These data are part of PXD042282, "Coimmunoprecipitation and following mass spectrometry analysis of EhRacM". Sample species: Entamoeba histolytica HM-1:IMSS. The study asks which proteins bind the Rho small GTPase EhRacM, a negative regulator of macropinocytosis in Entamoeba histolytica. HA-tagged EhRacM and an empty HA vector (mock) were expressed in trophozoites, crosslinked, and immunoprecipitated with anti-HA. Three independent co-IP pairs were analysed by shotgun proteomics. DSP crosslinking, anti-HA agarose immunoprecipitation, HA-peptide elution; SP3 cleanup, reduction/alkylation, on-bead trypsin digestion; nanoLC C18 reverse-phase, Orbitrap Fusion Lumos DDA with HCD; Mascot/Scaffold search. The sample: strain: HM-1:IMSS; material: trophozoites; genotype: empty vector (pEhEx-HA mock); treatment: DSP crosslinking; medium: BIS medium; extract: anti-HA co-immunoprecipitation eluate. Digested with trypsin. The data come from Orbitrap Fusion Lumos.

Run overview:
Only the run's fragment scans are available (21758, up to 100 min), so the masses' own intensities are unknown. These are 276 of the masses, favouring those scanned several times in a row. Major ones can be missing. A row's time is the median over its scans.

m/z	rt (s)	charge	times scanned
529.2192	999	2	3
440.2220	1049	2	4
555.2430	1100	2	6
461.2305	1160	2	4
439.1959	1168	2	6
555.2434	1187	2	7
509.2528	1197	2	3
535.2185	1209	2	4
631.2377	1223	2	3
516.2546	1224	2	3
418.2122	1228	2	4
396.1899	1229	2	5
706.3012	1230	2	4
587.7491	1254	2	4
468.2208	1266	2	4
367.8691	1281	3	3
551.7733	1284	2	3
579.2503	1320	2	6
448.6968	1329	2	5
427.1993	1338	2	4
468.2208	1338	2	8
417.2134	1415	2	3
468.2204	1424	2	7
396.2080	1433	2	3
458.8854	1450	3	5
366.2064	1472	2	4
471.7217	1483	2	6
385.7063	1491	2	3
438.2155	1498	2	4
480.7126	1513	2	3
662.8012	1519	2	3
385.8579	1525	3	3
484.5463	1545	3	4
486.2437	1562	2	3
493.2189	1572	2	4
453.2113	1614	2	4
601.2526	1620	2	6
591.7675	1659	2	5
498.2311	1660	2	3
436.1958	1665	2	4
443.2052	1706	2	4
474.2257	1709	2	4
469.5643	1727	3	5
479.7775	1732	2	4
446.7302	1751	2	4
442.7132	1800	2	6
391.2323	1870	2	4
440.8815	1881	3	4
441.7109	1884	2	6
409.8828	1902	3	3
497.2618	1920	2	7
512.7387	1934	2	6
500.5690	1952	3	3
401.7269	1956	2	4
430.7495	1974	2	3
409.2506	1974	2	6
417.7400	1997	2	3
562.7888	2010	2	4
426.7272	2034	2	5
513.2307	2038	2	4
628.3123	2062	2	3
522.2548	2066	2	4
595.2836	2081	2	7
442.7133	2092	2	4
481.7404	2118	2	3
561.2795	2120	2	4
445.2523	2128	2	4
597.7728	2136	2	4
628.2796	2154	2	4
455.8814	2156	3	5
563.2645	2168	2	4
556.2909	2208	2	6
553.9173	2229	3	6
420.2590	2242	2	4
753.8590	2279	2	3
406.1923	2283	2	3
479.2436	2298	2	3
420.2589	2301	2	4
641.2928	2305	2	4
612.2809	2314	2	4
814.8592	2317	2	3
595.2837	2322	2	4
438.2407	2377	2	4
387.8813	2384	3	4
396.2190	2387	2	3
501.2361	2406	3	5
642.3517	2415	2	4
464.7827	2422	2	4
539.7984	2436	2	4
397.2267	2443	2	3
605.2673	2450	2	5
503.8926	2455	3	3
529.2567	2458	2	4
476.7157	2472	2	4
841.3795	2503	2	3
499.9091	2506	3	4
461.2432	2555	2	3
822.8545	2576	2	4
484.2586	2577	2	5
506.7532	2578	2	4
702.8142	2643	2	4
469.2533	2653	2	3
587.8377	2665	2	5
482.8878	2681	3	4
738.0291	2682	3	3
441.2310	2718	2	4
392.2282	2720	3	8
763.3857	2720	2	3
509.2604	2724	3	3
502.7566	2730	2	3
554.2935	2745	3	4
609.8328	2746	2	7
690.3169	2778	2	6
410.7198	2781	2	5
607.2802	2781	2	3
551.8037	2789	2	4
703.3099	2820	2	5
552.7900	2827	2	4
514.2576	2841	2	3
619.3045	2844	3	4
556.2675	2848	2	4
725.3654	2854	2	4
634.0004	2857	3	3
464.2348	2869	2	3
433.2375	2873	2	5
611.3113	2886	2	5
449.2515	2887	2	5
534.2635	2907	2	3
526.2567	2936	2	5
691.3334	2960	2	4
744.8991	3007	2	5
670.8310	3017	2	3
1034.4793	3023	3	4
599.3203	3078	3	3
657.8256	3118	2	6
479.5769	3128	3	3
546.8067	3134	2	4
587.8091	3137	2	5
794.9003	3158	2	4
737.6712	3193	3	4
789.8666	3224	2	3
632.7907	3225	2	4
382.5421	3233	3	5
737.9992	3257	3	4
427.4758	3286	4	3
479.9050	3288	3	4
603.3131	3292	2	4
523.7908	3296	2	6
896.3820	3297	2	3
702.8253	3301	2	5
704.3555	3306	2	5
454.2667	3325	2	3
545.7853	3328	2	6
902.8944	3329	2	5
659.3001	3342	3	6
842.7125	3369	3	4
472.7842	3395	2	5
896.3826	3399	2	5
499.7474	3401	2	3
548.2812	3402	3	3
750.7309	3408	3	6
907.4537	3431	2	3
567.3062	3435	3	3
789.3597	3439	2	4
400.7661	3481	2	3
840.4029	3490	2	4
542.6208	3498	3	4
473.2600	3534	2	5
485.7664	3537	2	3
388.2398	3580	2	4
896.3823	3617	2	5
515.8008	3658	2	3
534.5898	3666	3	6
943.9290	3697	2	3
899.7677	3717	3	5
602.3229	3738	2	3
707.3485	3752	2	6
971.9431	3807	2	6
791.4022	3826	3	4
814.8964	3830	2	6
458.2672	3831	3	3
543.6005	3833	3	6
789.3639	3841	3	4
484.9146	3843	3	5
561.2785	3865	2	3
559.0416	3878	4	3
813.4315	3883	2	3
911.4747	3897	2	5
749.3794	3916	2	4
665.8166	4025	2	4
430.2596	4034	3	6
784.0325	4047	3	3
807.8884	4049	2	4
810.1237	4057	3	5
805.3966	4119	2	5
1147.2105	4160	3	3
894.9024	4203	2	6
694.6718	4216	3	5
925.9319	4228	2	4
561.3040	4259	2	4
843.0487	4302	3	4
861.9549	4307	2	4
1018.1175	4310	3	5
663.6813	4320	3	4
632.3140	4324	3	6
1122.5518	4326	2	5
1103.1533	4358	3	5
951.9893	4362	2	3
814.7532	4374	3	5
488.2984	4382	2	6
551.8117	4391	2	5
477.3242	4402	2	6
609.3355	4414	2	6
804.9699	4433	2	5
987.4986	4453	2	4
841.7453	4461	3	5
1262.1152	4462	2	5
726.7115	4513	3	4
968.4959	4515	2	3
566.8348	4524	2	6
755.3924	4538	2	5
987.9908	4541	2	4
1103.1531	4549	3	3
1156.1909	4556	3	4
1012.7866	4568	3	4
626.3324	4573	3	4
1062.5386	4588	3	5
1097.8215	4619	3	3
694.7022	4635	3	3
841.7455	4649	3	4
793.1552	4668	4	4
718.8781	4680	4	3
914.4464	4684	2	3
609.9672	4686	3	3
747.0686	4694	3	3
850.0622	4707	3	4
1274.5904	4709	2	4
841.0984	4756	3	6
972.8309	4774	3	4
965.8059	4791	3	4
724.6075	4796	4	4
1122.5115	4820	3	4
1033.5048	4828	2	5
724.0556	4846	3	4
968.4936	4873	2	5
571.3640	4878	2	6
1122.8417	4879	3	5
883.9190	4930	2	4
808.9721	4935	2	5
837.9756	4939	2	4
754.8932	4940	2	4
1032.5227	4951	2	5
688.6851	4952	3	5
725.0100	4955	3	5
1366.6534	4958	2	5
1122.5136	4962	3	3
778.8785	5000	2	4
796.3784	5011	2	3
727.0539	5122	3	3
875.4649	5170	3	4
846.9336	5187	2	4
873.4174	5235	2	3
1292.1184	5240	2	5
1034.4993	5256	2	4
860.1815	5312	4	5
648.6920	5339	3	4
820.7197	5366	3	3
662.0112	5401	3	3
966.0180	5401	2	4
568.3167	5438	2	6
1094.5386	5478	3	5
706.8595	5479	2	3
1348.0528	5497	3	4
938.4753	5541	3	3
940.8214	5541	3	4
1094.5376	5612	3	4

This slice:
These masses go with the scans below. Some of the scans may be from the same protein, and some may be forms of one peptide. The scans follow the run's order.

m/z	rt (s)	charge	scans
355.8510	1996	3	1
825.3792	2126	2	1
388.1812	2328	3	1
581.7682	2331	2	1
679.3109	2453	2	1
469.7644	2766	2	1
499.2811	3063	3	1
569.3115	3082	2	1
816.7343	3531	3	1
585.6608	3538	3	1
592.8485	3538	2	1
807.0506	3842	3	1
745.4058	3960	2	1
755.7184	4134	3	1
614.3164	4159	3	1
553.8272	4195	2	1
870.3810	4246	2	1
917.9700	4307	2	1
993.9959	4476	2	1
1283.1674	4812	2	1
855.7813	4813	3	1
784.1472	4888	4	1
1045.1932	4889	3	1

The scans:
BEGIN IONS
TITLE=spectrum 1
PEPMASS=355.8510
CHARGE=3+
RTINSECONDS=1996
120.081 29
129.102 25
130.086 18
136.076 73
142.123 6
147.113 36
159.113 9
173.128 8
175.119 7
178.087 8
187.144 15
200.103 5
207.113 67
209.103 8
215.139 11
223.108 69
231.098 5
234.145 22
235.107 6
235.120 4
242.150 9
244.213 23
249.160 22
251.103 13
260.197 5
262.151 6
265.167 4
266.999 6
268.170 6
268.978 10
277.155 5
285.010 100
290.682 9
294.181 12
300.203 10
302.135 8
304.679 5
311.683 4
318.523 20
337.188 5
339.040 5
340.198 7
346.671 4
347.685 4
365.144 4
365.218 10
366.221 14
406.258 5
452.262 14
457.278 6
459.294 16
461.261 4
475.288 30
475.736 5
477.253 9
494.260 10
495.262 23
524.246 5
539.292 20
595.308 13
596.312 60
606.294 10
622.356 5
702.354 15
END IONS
Best hit: SYLYSPHAK
Confidence: 90%
Peak labels:
ion	m/z
y1 +K	147.11
y4 +PHA	452.26
y5 +S	539.29
y6 +Y	702.35
b2 +SY	251.10
y1-H2O	129.10
y1-NH3	130.09
a2	223.11
Y immonium	136.08

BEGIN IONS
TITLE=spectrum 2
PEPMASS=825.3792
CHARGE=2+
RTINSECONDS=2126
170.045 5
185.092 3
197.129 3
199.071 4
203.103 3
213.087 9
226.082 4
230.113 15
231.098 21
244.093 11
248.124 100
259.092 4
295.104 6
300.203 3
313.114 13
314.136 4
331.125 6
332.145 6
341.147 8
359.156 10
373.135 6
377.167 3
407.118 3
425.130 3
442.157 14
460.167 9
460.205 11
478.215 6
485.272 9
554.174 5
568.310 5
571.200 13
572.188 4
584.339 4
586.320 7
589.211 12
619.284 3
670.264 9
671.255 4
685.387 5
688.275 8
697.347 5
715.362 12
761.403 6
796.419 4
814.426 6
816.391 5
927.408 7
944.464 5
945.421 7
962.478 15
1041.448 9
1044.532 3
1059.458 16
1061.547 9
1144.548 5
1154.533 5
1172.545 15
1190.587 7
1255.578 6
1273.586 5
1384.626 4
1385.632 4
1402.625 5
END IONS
Best hit: ESNEEVKENITETQ
Confidence: 99%
Peak labels:
ion	m/z
y2 +TQ	248.12
y3 +E	377.17
y4 +T	478.22
y8	962.48
y9 +V	1061.55
y10 +E	1190.59
b3 +ESN	331.13
b4 +E	460.17
b5 +E	589.21
b6 +V	688.28
b8 +KE	945.42
b9 +N	1059.46
b10 +I	1172.55
b11 +T	1273.59
b12 +E	1402.63
y2-H2O	230.11
y2-NH3	231.10
y3-H2O	359.16
y4-H2O	460.21
y8-H2O	944.46
y9-NH3	1044.53
b2-H2O	199.07
b3-H2O	313.11
b4-H2O	442.16
b5-H2O	571.20
b5-NH3	572.19
b6-H2O	670.26
b6-NH3	671.26
b8-H2O	927.41
b9-H2O	1041.45
b10-H2O	1154.53
b11-H2O	1255.58
b12-H2O	1384.63
a10	1144.55
internal NE-H2O	226.08
internal NE	244.09
internal EE	259.09
internal TET-H2O	314.14
internal TET	332.15
internal NEE	373.14
internal KENI	485.27
b12-H2O 13C	1385.63

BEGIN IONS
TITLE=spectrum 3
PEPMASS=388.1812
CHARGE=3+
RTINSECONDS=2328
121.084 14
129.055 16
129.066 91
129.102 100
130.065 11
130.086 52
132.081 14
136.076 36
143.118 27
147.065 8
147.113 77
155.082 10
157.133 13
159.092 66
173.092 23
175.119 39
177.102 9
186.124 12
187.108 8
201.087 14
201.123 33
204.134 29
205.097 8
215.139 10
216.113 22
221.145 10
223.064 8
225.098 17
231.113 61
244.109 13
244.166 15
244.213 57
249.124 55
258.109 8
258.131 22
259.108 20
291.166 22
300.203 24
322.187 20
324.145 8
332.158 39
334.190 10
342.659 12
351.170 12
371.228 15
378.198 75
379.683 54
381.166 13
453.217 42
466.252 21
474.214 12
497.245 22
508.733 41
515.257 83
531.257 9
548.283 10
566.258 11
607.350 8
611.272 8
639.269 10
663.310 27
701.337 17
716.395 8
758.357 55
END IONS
Best hit: GAEFGWHSSGK
Confidence: 99%
Peak labels:
ion	m/z
y1 +K	147.11
y2 +G	204.13
y3 +S	291.17
y4 +S	378.20
y5 +H	515.26
y5++	258.13
y6 +W	701.34
y6++	351.17
y7 +G	758.36
y7++	379.68
y8++ +F	453.22
b2 +GA	129.07
b3 +E	258.11
y1-H2O	129.10
y1-NH3	130.09
y2-H2O	186.12
y2-NH3	187.11
y5-H2O	497.25
y5-H2O++	249.12
y6-NH3++	342.66
y9-H2O++	508.73
internal AE-CO	173.09
internal FG-CO	177.10
internal AE	201.09
internal FG	205.10
internal GW-CO	216.11
internal HS	225.10
internal GW	244.11
internal WH	324.15
internal GWH	381.17
W immonium	159.09

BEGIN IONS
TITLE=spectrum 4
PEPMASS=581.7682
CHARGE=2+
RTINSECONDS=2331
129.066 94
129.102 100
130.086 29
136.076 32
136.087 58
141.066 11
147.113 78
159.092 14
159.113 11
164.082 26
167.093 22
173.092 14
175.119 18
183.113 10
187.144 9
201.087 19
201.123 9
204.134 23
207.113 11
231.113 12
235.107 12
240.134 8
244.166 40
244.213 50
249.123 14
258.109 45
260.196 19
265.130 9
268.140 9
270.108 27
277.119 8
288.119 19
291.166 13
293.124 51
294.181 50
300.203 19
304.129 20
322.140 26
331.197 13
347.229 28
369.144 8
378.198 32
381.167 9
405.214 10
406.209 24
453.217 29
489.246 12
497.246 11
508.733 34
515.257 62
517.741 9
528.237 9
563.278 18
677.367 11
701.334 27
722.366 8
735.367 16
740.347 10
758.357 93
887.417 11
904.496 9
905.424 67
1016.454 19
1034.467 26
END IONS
Same neutral mass as scan 3, at another charge and at about the same time. Shared peaks include scan 3's y1, y2, y3, y4, y5, y6, y7 and y8++.
Best hit: GAEFGWHSSGK
Confidence: 99%
Peak labels:
ion	m/z
y1 +K	147.11
y2 +G	204.13
y3 +S	291.17
y4 +S	378.20
y5 +H	515.26
y6 +W	701.33
y7 +G	758.36
y8 +F	905.42
y8++	453.22
y9 +E	1034.47
y9++	517.74
b2 +GA	129.07
b3 +E	258.11
y1-H2O	129.10
y1-NH3	130.09
y5-H2O	497.25
y7-H2O	740.35
y8-H2O	887.42
y9-H2O	1016.45
y9-H2O++	508.73
internal AE-CO	173.09
internal AE	201.09
internal EF-CO	249.12
internal EF	277.12
internal GWH	381.17
internal FGWH	528.24
W immonium	159.09

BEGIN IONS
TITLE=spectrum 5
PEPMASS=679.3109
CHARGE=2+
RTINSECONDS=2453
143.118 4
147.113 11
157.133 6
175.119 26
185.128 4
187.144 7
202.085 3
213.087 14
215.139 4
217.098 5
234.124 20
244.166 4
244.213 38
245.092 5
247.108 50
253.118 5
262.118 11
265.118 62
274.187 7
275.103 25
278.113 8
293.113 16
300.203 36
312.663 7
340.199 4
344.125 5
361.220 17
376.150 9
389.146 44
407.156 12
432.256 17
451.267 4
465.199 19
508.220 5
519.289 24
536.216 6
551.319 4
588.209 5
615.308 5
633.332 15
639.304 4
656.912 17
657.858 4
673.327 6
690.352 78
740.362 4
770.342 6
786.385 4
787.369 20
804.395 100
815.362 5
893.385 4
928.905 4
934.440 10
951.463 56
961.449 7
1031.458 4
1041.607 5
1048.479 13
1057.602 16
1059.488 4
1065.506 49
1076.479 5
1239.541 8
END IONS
Best hit: EYNFNGNSASVR
Confidence: 99%
Peak labels:
ion	m/z
y1 +R	175.12
y2 +V	274.19
y3 +S	361.22
y4 +A	432.26
y5 +S	519.29
y6 +N	633.33
y7 +G	690.35
y8 +N	804.40
y9 +F	951.46
y10 +N	1065.51
b2 +EY	293.11
b3 +N	407.16
y7-NH3	673.33
y8-H2O	786.39
y8-NH3	787.37
y9-NH3	934.44
y10-NH3	1048.48
b2-H2O	275.10
b3-H2O	389.15
b4-H2O	536.22
a2	265.12
internal NF-CO	234.12
internal NF	262.12
internal YN	278.11

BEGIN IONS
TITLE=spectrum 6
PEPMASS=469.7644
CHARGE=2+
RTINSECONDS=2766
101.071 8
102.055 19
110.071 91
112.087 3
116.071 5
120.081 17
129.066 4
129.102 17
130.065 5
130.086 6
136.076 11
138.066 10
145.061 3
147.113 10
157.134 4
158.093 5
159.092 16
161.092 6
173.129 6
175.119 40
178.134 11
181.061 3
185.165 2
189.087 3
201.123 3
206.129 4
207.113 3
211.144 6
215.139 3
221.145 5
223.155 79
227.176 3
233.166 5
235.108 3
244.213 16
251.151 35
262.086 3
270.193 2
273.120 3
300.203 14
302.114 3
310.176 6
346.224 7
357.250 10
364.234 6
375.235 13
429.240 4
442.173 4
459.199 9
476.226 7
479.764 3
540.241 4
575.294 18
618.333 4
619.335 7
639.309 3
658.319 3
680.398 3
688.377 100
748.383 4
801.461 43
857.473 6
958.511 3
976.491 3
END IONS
Best hit: HIIVWDR
Confidence: 99%
Peak labels:
ion	m/z
y1 +R	175.12
y3 +WD	476.23
y4 +V	575.29
y5 +I	688.38
y6 +I	801.46
b2 +HI	251.15
b3 +I	364.23
y1-NH3	158.09
y2-NH3	273.12
y3-NH3	459.20
b3-H2O	346.22
a2	223.16
internal II	227.18
internal WD	302.11
H immonium	110.07
R-NH3 immonium	112.09
W immonium	159.09

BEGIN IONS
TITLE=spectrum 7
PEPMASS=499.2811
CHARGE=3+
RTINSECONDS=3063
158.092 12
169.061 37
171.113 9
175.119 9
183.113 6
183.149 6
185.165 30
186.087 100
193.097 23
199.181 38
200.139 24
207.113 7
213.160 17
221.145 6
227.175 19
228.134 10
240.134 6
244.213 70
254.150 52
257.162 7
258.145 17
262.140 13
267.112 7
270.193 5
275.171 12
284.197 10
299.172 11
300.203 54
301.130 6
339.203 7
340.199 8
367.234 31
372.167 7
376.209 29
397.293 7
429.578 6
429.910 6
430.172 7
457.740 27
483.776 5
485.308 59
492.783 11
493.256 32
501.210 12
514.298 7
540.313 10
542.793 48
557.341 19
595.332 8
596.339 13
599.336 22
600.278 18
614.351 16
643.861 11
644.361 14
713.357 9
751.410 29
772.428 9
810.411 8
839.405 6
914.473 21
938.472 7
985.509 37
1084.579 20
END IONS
Best hit: ANIIVAYHEPLQK
Confidence: 99%
Peak labels:
ion	m/z
y2 +QK	275.17
y4 +PL	485.31
y5 +E	614.35
y6 +H	751.41
y6++	376.21
y7 +Y	914.47
y7++	457.74
y8 +A	985.51
y8++	493.26
y9 +V	1084.58
y9++	542.79
y10++ +I	599.34
b2 +AN	186.09
b3 +I	299.17
y2-H2O	257.16
y2-NH3	258.15
y5-H2O	596.34
b2-NH3	169.06
a2	158.09
internal VA	171.11
internal IV-CO	185.17
internal II-CO	199.18
internal NI-CO	200.14
internal IV	213.16
internal II	227.18
internal NI	228.13
internal IVA	284.20
internal YH	301.13
internal PLQ	339.20
internal AYH	372.17
internal YHE	430.17
internal AYHE	501.21

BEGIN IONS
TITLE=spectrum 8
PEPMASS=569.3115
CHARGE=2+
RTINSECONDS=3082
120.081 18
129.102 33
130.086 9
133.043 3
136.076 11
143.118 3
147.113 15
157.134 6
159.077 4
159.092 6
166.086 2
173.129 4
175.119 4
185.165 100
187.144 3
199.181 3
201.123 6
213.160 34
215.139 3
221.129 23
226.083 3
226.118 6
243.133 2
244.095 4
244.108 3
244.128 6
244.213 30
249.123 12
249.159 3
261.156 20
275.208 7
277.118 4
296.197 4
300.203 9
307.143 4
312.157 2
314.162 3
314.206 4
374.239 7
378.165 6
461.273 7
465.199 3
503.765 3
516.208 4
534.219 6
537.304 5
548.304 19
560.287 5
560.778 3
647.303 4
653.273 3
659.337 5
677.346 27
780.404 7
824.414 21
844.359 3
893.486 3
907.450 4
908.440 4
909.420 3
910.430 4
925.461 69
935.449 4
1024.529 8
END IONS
Best hit: LVTFESSINK
Confidence: 99%
Peak labels:
ion	m/z
y1 +K	147.11
y2 +N	261.16
y3 +I	374.24
y5 +SS	548.30
y7 +FE	824.41
y8 +T	925.46
y9 +V	1024.53
b2 +LV	213.16
b3 +T	314.21
b4 +F	461.27
b6 +ES	677.35
y1-H2O	129.10
y1-NH3	130.09
y2-NH3	244.13
y8-H2O	907.45
y8-NH3	908.44
y9-H2O++	503.77
b3-H2O	296.20
b6-H2O	659.34
a2	185.17
internal VT-CO	173.13
internal VT	201.12
internal TF-CO	221.13
internal TF	249.12
internal FE	277.12
internal TFE	378.17
internal TFES	465.20
F immonium	120.08

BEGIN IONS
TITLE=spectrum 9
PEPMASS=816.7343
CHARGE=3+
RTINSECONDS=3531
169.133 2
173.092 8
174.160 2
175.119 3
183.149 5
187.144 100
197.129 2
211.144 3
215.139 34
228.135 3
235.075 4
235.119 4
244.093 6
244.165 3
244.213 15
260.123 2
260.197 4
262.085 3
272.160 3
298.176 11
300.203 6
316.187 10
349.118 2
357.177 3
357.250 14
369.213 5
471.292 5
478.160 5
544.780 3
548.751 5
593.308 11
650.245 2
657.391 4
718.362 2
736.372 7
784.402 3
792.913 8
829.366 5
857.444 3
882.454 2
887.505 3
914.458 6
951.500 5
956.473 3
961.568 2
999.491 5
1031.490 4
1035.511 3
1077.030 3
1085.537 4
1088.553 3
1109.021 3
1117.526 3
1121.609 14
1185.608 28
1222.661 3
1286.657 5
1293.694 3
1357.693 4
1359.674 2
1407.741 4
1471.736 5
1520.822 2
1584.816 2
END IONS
Best hit: TITASM[+15.9949]NELNATPHFM[+15.9949]SVNPIK
Confidence: 99%
Peak labels:
ion	m/z
y2 +IK	260.20
y3 +P	357.25
y4 +N	471.29
y6 +SV	657.39
y8 +FM[+15.9949]	951.50
y9 +H	1088.55
y9++	544.78
y10 +P	1185.61
y10++	593.31
y11 +T	1286.66
y12 +A	1357.69
y13 +N	1471.74
y13++	736.37
y14 +L	1584.82
y14++	792.91
y16++ +NE	914.46
y18++ +SM[+15.9949]	1031.49
y20++ +TA	1117.53
b2 +TI	215.14
b3 +T	316.19
y10-CH4SO	1121.61
y11-CH4SO	1222.66
y12-CH4SO	1293.69
y13-CH4SO	1407.74
y14-CH4SO	1520.82
y14-NH3++	784.40
y16-CH4SO++	882.45
y18-CH4SO++	999.49
y20-CH4SO++	1085.54
y20-NH3++	1109.02
b2-H2O	197.13
b3-H2O	298.18
b4-H2O	369.21
a2	187.14
internal TA	173.09
internal PI-CO	183.15
internal PI	211.14
internal LN	228.14
internal SM[+15.9949]	235.08
internal PH	235.12
internal NE	244.09
internal TAS	260.12
internal M[+15.9949]N	262.09
internal SM[+15.9949]N	349.12
internal NEL	357.18
internal SM[+15.9949]NE	478.16

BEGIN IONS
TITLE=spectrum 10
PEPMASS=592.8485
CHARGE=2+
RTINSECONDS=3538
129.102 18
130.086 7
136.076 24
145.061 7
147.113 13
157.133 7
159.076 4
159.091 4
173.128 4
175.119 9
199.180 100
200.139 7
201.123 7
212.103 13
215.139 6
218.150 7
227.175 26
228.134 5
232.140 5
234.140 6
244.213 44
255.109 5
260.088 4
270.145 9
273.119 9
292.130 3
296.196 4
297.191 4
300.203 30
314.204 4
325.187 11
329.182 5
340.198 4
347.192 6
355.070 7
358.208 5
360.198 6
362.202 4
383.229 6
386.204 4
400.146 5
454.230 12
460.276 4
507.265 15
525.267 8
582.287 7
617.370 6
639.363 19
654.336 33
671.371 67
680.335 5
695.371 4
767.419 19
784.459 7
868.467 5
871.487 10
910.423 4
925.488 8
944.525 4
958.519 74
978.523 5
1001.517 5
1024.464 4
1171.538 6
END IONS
Best hit: LISSLPNIEAK
Confidence: 99%
Peak labels:
ion	m/z
y1 +K	147.11
y2 +A	218.15
y3 +E	347.19
y4 +I	460.28
y6 +PN	671.37
y7 +L	784.46
y8 +S	871.49
y9 +S	958.52
b2 +LI	227.18
b3 +S	314.20
y1-H2O	129.10
y1-NH3	130.09
y2-H2O	200.14
y2-NH3	201.12
y3-H2O	329.18
b3-H2O	296.20
b4-H2O	383.23
a2	199.18
internal PN	212.10
internal NI	228.13
internal LPN	325.19
internal PNIE	454.23
internal PNIEA	525.27

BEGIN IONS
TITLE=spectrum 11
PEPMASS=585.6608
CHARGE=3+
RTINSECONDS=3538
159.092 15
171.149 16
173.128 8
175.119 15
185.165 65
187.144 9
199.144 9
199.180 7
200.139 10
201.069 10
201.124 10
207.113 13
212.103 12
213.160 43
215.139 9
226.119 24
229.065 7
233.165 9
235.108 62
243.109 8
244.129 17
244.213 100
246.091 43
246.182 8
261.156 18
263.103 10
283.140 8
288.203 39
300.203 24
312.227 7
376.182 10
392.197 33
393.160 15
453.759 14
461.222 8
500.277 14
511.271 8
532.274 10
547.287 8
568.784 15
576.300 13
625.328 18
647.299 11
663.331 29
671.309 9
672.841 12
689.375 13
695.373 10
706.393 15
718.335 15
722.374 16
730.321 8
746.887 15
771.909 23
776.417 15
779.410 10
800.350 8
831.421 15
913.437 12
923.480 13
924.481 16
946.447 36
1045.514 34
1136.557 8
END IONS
Best hit: IVVVGNKVDLADEDLR
Confidence: 99%
Peak labels:
ion	m/z
y1 +R	175.12
y2 +L	288.20
y4 +ED	532.27
y5 +D	647.30
y6 +A	718.34
y7 +L	831.42
y8 +D	946.45
y9 +V	1045.51
y12++ +GNK	672.84
y13++ +V	722.37
y14++ +V	771.91
b2 +IV	213.16
b3 +V	312.23
a2	185.17
Apparently also in the isolation window: MNFISSIDNK [z=2] - b2 246.09, y2 261.16, y3 376.18, b3 393.16, y5 576.30, y6 663.33, y7 776.42, y8 923.48

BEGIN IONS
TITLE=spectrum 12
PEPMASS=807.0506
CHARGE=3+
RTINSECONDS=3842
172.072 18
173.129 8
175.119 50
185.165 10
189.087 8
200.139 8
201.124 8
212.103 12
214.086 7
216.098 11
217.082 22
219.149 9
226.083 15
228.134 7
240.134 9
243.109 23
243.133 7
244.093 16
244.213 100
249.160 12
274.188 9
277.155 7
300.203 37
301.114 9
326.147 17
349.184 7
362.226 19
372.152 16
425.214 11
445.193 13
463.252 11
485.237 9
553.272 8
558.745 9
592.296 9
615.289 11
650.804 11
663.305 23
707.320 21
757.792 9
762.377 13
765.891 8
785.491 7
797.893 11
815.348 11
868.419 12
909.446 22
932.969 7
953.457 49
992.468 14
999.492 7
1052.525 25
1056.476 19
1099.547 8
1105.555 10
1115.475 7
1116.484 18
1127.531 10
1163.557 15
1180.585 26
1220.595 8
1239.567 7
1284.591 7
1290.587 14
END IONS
Best hit: NGAELSDQPNNVQVFVDETSQK
Confidence: 99%
Peak labels:
ion	m/z
y4	463.25
y5 +E	592.30
y6 +D	707.32
y8 +FV	953.46
y9 +V	1052.53
y10 +Q	1180.59
b2 +NG	172.07
b3 +A	243.11
b4 +E	372.15
b5 +L	485.24
b8 +SDQ	815.35
b12	1239.57
y10-NH3	1163.56
b3-NH3	226.08
internal PNN	326.15
internal PNNV	425.21
internal ELSD	445.19
internal PNNVQ	553.27

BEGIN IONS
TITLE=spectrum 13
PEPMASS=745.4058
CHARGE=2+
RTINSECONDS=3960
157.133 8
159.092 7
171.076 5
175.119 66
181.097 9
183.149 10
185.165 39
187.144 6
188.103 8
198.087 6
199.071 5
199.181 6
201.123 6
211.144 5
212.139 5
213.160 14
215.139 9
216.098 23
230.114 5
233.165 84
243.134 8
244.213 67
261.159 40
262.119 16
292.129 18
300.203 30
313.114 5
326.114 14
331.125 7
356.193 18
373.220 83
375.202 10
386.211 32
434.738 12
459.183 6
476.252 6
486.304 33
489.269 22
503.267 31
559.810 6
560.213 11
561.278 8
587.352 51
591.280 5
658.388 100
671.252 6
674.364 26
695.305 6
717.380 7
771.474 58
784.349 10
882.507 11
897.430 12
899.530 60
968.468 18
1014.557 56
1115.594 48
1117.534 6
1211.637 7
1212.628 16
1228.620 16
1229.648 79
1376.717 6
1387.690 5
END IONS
Best hit: LFNTDQLATLPTR
Confidence: 99%
Peak labels:
ion	m/z
y1 +R	175.12
y3 +PT	373.22
y4 +L	486.30
y5 +T	587.35
y6 +A	658.39
y7 +L	771.47
y8 +Q	899.53
y9 +D	1014.56
y11 +NT	1229.65
y12 +F	1376.72
b2 +LF	261.16
b3 +N	375.20
b4 +T	476.25
b5 +D	591.28
y3-NH3	356.19
y8-NH3	882.51
y11-H2O	1211.64
y11-NH3	1212.63
a2	233.17
internal LP-CO	183.15
internal TL-CO	187.14
internal NT-CO	188.10
internal NT-H2O	198.09
internal LP	211.14
internal TL	215.14
internal NT	216.10
internal FN	262.12
internal NTD-H2O	313.11
internal NTD	331.13
internal NTDQ	459.18

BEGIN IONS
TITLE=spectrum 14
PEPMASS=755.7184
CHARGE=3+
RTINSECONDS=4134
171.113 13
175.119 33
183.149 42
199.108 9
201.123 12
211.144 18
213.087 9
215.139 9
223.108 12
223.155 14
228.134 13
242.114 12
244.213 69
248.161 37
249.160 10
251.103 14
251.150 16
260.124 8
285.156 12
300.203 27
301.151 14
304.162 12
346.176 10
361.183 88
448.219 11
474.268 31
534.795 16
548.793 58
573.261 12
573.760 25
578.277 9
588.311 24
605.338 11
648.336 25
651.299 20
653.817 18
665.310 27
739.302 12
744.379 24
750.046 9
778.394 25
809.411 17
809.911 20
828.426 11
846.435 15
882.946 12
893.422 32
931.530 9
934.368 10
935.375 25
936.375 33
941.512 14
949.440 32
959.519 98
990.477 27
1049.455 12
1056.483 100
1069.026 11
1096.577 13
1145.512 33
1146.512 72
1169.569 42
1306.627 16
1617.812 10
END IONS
Best hit: KGDSLFPTLHIYDISSNETK
Confidence: 99%
Peak labels:
ion	m/z
y2 +TK	248.16
y5 +SNE	578.28
y6 +S	665.31
y7 +I	778.39
y8 +D	893.42
y9 +Y	1056.48
y10 +I	1169.57
y11 +H	1306.63
y11++	653.82
y14 +PTL	1617.81
y14++	809.41
y15++ +F	882.95
y19++	1069.03
b3 +KGD	301.15
b6 +SLF	648.34
b8 +PT	846.44
b9 +L	959.52
b10 +H	1096.58
b10++	548.79
b11++ +I	605.34
b13++ +YD	744.38
b8-H2O	828.43
b9-H2O	941.51
a9	931.53
p-NH3+++	750.05
internal PT-CO	171.11
internal PT	199.11
internal SL	201.12
internal TL	215.14
internal LH-CO	223.16
internal LH	251.15
internal FPT	346.18
y14++ 13C	809.91

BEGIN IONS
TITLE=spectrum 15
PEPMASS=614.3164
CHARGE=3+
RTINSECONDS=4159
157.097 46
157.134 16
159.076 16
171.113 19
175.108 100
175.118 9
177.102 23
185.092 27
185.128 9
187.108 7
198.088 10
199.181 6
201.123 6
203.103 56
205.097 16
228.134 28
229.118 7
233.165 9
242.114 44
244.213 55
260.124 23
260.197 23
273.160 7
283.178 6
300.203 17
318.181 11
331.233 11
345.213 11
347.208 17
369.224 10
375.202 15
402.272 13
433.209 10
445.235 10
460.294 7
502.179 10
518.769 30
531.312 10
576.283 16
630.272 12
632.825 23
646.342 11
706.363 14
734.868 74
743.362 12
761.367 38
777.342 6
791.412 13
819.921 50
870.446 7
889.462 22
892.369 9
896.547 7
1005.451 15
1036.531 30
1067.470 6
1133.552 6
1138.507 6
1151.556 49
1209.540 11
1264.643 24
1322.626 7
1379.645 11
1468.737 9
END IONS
Best hit: TTGIGFIDFKDDEAAIK
Confidence: 99%
Peak labels:
ion	m/z
y2 +IK	260.20
y3 +A	331.23
y4 +A	402.27
y5 +E	531.31
y6 +D	646.34
y7 +D	761.37
y8 +K	889.46
y8++	445.24
y9 +F	1036.53
y9++	518.77
y10 +D	1151.56
y10++	576.28
y11 +I	1264.64
y11++	632.83
y12++ +F	706.36
y13 +G	1468.74
y13++	734.87
y14++ +I	791.41
y15++ +G	819.92
y16++ +T	870.45
b2 +TT	203.10
b3 +G	260.12
y7-H2O	743.36
y10-H2O	1133.55
b2-H2O	185.09
b3-H2O	242.11
a2	175.11
internal AI-CO	157.13
internal TG	159.08
internal GI	171.11
internal GF-CO	177.10
internal AI	185.13
internal ID-CO	201.12
internal GF	205.10
internal GIG	228.13
internal ID	229.12
internal IGF	318.18
internal GIGF	375.20
internal GFID	433.21

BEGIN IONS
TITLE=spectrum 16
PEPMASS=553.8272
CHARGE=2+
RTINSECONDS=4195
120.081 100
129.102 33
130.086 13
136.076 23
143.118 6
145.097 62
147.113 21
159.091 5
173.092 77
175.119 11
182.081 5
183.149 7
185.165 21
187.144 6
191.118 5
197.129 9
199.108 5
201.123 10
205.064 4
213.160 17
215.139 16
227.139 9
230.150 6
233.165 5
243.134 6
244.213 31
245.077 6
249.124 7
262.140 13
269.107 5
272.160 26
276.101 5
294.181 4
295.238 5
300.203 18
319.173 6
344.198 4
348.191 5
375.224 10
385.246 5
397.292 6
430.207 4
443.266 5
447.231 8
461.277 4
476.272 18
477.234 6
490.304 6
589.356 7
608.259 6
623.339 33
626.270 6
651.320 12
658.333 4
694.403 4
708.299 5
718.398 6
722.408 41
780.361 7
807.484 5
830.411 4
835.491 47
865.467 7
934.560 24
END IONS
Best hit: TAVLVFTLDK
Confidence: 99%
Peak labels:
ion	m/z
y1 +K	147.11
y2 +D	262.14
y3 +L	375.22
y4 +T	476.27
y5 +F	623.34
y6 +V	722.41
y7 +L	835.49
y8 +V	934.56
b2 +TA	173.09
b3 +V	272.16
b4 +L	385.25
y1-H2O	129.10
y1-NH3	130.09
a2	145.10
internal VL-CO	185.17
internal TL-CO	187.14
internal TL-H2O	197.13
internal VL	213.16
internal TL	215.14
internal FT	249.12
internal VFT	348.19
internal LVFT	461.28
internal FTLD	477.23
F immonium	120.08

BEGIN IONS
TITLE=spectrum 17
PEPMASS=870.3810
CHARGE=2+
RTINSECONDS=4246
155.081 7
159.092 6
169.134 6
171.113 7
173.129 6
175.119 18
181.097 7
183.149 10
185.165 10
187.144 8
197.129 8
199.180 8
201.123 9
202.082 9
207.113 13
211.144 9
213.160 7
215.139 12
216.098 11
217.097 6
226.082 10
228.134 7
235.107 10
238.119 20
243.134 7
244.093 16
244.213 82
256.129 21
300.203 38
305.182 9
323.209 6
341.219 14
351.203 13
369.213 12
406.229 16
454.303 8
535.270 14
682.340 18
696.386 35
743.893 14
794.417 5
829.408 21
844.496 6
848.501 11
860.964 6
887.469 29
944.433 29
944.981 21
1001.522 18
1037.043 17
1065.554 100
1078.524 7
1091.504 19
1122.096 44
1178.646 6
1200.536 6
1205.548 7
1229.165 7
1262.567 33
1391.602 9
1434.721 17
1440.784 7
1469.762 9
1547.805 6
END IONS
Best hit: FSNEGNFDFFETSAK
Confidence: 99%
Peak labels:
ion	m/z
y3 +SAK	305.18
y4 +T	406.23
y5 +E	535.27
y6 +F	682.34
y7 +F	829.41
y8 +D	944.43
y9 +F	1091.50
y10 +N	1205.55
y11 +G	1262.57
y12 +E	1391.60
b2 +FS	235.11
y2-NH3	201.12
b2-H2O	217.10
a2	207.11

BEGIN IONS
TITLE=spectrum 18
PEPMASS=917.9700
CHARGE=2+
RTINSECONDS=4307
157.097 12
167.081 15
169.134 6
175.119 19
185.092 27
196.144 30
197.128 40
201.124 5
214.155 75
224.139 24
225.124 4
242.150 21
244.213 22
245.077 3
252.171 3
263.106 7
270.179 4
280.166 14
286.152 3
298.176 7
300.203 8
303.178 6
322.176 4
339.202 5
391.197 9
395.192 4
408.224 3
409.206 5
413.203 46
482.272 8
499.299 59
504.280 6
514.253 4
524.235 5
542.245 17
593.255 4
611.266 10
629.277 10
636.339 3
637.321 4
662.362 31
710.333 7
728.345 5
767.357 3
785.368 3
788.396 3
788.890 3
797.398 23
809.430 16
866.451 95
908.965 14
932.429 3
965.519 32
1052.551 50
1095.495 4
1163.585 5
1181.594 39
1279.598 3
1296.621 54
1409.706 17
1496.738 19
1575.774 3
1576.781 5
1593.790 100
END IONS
Best hit: QLPSLDESVGFYPVQR
Confidence: 99%
Peak labels:
ion	m/z
y1 +R	175.12
y2 +Q	303.18
y4 +PV	499.30
y5 +Y	662.36
y6 +F	809.43
y7 +G	866.45
y8 +V	965.52
y9 +S	1052.55
y10 +E	1181.59
y11 +D	1296.62
y12 +L	1409.71
y13 +S	1496.74
y14 +P	1593.79
y14++	797.40
b2 +QL	242.15
b3 +P	339.20
y2-NH3	286.15
y4-NH3	482.27
y10-H2O	1163.59
y11-NH3	1279.60
y14-H2O	1575.77
y14-H2O++	788.40
y14-NH3++	788.89
b2-H2O	224.14
b2-NH3	225.12
b3-NH3	322.18
b4-H2O	408.22
b4-NH3	409.21
b6-H2O	636.34
b6-NH3	637.32
a2	214.16
p-H2O++	908.97
internal VG	157.10
internal PS-H2O	167.08
internal PV-CO	169.13
internal PS	185.09
internal PV	197.13
internal SL	201.12
internal DE	245.08
internal LPS-H2O	280.17
internal LPS	298.18
internal SVGF	391.20
internal PSLD	413.20
internal PSLDE	542.25
internal PSLDES	629.28
y14-H2O 13C	1576.78

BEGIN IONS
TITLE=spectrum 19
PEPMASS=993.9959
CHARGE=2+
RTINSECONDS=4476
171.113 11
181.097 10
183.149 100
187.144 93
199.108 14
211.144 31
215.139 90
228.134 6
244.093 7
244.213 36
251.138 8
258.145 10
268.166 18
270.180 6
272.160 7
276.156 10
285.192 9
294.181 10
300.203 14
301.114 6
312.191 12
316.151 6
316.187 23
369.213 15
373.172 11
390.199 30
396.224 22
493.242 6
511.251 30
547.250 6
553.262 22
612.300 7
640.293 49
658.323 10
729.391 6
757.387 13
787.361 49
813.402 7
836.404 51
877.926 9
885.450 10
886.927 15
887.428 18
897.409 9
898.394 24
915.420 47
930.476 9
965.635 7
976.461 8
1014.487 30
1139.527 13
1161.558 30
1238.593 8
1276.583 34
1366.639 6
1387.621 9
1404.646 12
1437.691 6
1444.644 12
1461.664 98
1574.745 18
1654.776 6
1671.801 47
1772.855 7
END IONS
Best hit: TLTPIGQDFVQFSYNEK
Confidence: 99%
Peak labels:
ion	m/z
y2 +EK	276.16
y3 +N	390.20
y4 +Y	553.26
y5 +S	640.29
y6 +F	787.36
y7 +Q	915.42
y8 +V	1014.49
y9 +F	1161.56
y10 +D	1276.58
y11 +Q	1404.65
y12 +G	1461.66
y13 +I	1574.75
y14 +P	1671.80
y14++	836.40
y15 +T	1772.86
y15++	886.93
b2 +TL	215.14
b3 +T	316.19
y2-H2O	258.15
y3-NH3	373.17
y7-H2O	897.41
y7-NH3	898.39
y11-NH3	1387.62
y12-NH3	1444.64
y14-NH3	1654.78
y15-H2O++	877.93
a2	187.14
internal IG	171.11
internal TP-H2O	181.10
internal PI-CO	183.15
internal TP	199.11
internal PI	211.14
internal VQ	228.13
internal QD	244.09
internal PIG	268.17
internal LTP-H2O	294.18
internal GQD	301.11
internal LTP	312.19
internal TPIG	369.21
internal PIGQ	396.22
internal PIGQD	511.25
internal PIGQDF	658.32
y15++ 13C	887.43

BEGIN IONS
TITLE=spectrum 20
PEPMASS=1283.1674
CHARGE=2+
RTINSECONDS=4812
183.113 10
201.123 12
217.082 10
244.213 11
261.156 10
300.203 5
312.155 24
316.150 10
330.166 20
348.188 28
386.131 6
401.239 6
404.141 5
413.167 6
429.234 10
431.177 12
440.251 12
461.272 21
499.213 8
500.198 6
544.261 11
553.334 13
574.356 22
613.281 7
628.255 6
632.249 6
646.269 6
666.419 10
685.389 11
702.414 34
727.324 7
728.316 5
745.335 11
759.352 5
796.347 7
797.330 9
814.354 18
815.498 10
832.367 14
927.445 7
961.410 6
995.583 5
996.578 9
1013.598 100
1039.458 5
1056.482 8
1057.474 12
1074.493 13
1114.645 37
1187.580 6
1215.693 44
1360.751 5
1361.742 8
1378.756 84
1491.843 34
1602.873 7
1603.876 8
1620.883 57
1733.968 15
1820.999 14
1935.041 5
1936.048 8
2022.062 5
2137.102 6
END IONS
Best hit: ISEVDSNSIEIYTTPTIQLLSNK
Confidence: 99%
Peak labels:
ion	m/z
y2 +NK	261.16
y3 +S	348.19
y4 +L	461.27
y5 +L	574.36
y6 +Q	702.41
y7 +I	815.50
y9 +PT	1013.60
y10 +T	1114.65
y11 +T	1215.69
y12 +Y	1378.76
y13 +I	1491.84
y14 +E	1620.88
y15 +I	1733.97
y16 +S	1821.00
y17 +N	1935.04
y18 +S	2022.06
y19 +D	2137.10
b2 +IS	201.12
b3 +E	330.17
b4 +V	429.23
b5 +D	544.26
b7 +SN	745.34
b8 +S	832.37
b10 +IE	1074.49
b11 +I	1187.58
y6-NH3	685.39
y9-H2O	995.58
y9-NH3	996.58
y12-H2O	1360.75
y12-NH3	1361.74
y14-H2O	1602.87
b2-H2O	183.11
b3-H2O	312.16
b6-H2O	613.28
b7-H2O	727.32
b7-NH3	728.32
b8-H2O	814.35
b9-H2O	927.45
b10-H2O	1056.48
b10-NH3	1057.47
a4	401.24
internal SE	217.08
internal SEV	316.15
internal DSNS	404.14
internal SEVD	431.18
internal PTIQ	440.25
internal PTIQL	553.33
internal PTIQLL	666.42
y14-H2O 13C	1603.88
y17 13C	1936.05

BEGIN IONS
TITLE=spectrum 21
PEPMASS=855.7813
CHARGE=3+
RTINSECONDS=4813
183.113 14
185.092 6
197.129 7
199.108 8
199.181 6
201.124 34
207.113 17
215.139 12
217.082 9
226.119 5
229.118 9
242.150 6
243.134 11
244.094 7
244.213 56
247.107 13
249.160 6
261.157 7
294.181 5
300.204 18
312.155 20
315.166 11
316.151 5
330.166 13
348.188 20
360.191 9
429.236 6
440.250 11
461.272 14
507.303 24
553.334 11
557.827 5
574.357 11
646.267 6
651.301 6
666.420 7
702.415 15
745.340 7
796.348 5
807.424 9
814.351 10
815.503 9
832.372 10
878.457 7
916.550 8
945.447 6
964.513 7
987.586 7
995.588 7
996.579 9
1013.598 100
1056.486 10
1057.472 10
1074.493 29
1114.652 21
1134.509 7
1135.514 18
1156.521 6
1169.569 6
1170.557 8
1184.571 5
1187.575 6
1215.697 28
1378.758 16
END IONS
The same neutral mass as scan 20, in a different charge state and at about the same time. Recurring here: that scan's y4, y5, y6, y7, y9, y10, y11 and y12.
Best hit: ISEVDSNSIEIYTTPTIQLLSNK
Confidence: 99%
Peak labels:
ion	m/z
y2 +NK	261.16
y3 +S	348.19
y4 +L	461.27
y5 +L	574.36
y6 +Q	702.42
y7 +I	815.50
y8 +T	916.55
y9 +P	1013.60
y9++	507.30
y10 +T	1114.65
y10++	557.83
y11 +T	1215.70
y12 +Y	1378.76
b2 +IS	201.12
b3 +E	330.17
b4 +V	429.24
b7 +DSN	745.34
b8 +S	832.37
b9 +I	945.45
b10 +E	1074.49
b11 +I	1187.58
y9-H2O	995.59
y9-NH3	996.58
b2-H2O	183.11
b3-H2O	312.16
b8-H2O	814.35
b10-H2O	1056.49
b10-NH3	1057.47
b11-H2O	1169.57
b11-NH3	1170.56
internal TI-H2O	197.13
internal TP	199.11
internal TI	215.14
internal SE	217.08
internal EV	229.12
internal IQ	242.15
internal IE	243.13
internal NSI	315.17
internal SEV	316.15
internal PTIQ	440.25
internal PTIQL	553.33
internal PTIQLL	666.42

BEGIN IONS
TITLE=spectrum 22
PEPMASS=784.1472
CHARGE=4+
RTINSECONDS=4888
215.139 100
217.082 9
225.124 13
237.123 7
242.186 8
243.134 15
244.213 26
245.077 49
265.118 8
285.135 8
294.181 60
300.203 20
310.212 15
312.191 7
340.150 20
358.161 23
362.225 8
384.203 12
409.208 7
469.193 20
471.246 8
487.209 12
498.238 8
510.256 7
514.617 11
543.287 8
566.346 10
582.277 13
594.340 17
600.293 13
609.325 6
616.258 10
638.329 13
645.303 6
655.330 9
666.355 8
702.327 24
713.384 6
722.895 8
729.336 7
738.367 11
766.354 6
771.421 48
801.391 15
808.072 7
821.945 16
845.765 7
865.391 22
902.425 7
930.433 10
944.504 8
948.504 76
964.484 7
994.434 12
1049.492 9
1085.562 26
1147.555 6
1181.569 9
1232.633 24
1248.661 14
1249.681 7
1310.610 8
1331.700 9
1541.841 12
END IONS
Best hit: EIDEILKENDEYTPLVFHPIEVTDFK
Confidence: 99%
Peak labels:
ion	m/z
y2 +FK	294.18
y3 +D	409.21
y4 +T	510.26
y5 +V	609.33
y6 +E	738.37
y8 +PI	948.50
y9 +H	1085.56
y9++	543.29
y10 +F	1232.63
y11 +V	1331.70
y11++	666.36
y12++ +L	722.90
y13 +P	1541.84
y13++	771.42
y13+++	514.62
y14++ +T	821.95
y24+++	964.48
b2 +EI	243.13
b3 +D	358.16
b4 +E	487.21
b5 +I	600.29
b2-H2O	225.12
b3-H2O	340.15
b4-H2O	469.19
b5-H2O	582.28
b10-H2O	1181.57
b11-H2O	1310.61
a2	215.14
internal TD	217.08
internal YT-CO	237.12
internal LK	242.19
internal DE	245.08
internal YT	265.12
internal FH	285.14
internal PLV	310.21
internal TPL	312.19
internal VFH	384.20
internal IDEI	471.25
internal PLVFH	594.34
internal PIEVTD	655.33
Apparently also in the isolation window: GPAWGNSLFEDNAEYGFGM[+15.9949]FK [z=3] - y4 498.24, y5 645.30, y6 702.33, y7 865.39, y8 994.43

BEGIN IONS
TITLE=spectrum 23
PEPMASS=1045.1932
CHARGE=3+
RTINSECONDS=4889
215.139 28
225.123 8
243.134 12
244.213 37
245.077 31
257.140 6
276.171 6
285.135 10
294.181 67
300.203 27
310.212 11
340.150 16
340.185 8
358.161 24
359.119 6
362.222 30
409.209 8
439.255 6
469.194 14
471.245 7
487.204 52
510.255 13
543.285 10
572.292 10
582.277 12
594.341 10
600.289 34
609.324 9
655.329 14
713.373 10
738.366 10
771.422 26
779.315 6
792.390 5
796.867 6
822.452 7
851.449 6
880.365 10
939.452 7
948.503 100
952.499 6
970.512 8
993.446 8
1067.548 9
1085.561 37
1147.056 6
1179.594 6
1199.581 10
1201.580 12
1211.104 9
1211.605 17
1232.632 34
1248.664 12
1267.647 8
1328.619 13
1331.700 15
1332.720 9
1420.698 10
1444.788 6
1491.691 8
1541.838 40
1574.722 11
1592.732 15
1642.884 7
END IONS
Same neutral mass as scan 22, at another charge and at about the same time. Recurring here: that scan's y6, y8, y9, y9++, y10, y11, y13 and y13++.
Best hit: EIDEILKENDEYTPLVFHPIEVTDFK
Confidence: 99%
Peak labels:
ion	m/z
y2 +FK	294.18
y3 +D	409.21
y4 +T	510.26
y5 +V	609.32
y6 +E	738.37
y7 +I	851.45
y8 +P	948.50
y9 +H	1085.56
y9++	543.29
y10 +F	1232.63
y11 +V	1331.70
y12 +L	1444.79
y13 +P	1541.84
y13++	771.42
y14 +T	1642.88
y19++	1147.06
y20++ +K	1211.10
y21++ +L	1267.65
b2 +EI	243.13
b3 +D	358.16
b4 +E	487.20
b5 +I	600.29
b6 +L	713.37
b8 +KE	970.51
b10 +ND	1199.58
b11 +E	1328.62
b12 +Y	1491.69
b13 +T	1592.73
b13++	796.87
b24++	1420.70
y2-H2O	276.17
y9-H2O	1067.55
b2-H2O	225.12
b3-H2O	340.15
b4-H2O	469.19
b5-H2O	582.28
b8-H2O	952.50
b13-H2O	1574.72
a2	215.14
a5	572.29
internal DE	245.08
internal FH-CO	257.14
internal FH	285.14
internal PLV	310.21
internal PIE	340.19
internal END	359.12
internal PIEV	439.26
internal IDEI	471.25
internal PLVFH	594.34
internal PIEVTD	655.33
y20++ 13C	1211.61

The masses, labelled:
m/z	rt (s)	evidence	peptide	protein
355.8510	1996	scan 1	SYLYSPHAK	Translation initiation factor beta propellor-like domain-containing protein (C4M4M5)
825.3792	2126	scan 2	ESNEEVKENITETQ	Translation initiation factor beta propellor-like domain-containing protein (C4M4M5)
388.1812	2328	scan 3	GAEFGWHSSGK	Translation initiation factor beta propellor-like domain-containing protein (C4M4M5)
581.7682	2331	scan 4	GAEFGWHSSGK	Translation initiation factor beta propellor-like domain-containing protein (C4M4M5)
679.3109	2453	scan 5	EYNFNGNSASVR	Uncharacterized protein (C4M290)
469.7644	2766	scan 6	HIIVWDR	Translation initiation factor beta propellor-like domain-containing protein (C4M4M5)
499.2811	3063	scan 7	ANIIVAYHEPLQK	Translation initiation factor beta propellor-like domain-containing protein (C4M4M5)
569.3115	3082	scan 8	LVTFESSINK	Translation initiation factor beta propellor-like domain-containing protein (C4M4M5)
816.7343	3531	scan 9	TITASM[+15.9949]NELNATPHFM[+15.9949]SVNPIK	Translation initiation factor beta propellor-like domain-containing protein (C4M4M5)
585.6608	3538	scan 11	IVVVGNKVDLADEDLR	Rab family GTPase (A0A8U0WPR3)
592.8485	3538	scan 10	LISSLPNIEAK	Translation initiation factor beta propellor-like domain-containing protein (C4M4M5)
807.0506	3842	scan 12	NGAELSDQPNNVQVFVDETSQK	Translation initiation factor beta propellor-like domain-containing protein (C4M4M5)
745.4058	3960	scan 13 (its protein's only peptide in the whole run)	LFNTDQLATLPTR	Longin-type vesicle-associated membrane protein, putative (A0A8U0WPV6) (rests on one peptide)
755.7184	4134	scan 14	KGDSLFPTLHIYDISSNETK	Translation initiation factor beta propellor-like domain-containing protein (C4M4M5)
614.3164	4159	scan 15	TTGIGFIDFKDDEAAIK	Translation initiation factor beta propellor-like domain-containing protein (C4M4M5)
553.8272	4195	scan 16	TAVLVFTLDK	Translation initiation factor beta propellor-like domain-containing protein (C4M4M5)
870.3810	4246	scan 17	FSNEGNFDFFETSAK	Rab family GTPase (A0A8U0WPR3)
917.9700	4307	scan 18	QLPSLDESVGFYPVQR	Uncharacterized protein (C4M290)
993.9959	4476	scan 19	TLTPIGQDFVQFSYNEK	Translation initiation factor beta propellor-like domain-containing protein (C4M4M5)
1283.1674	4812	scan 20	ISEVDSNSIEIYTTPTIQLLSNK	Translation initiation factor beta propellor-like domain-containing protein (C4M4M5)
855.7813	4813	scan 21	ISEVDSNSIEIYTTPTIQLLSNK	Translation initiation factor beta propellor-like domain-containing protein (C4M4M5)
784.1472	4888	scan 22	EIDEILKENDEYTPLVFHPIEVTDFK	Translation initiation factor beta propellor-like domain-containing protein (C4M4M5)
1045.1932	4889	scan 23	EIDEILKENDEYTPLVFHPIEVTDFK	Translation initiation factor beta propellor-like domain-containing protein (C4M4M5)

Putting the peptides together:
- Scans 1, 2, 3, 4, 6, 7, 8, 9, 10, 12, 14, 15, 16, 19, 20, 21, 22 and 23: 15 peptides of Translation initiation factor beta propellor-like domain-containing protein (EHI_189410, C4M4M5). These scans cover residues 45-83, 106-131, 240-246, 274-290, 295-327, 334-346, 374-384, 396-427, 440-470, 529-537 and 651-664 of its 664 residues.
- Scans 5 and 18: 2 peptides of Uncharacterized protein (EHI_180410, C4M290). These scans cover residues 73-84 and 204-219 of its 286 residues.
- Scans 11 and 17: 2 peptides of Rab family GTPase (EHI_004380, A0A8U0WPR3). These scans cover residues 115-130 and 140-154 of its 203 residues.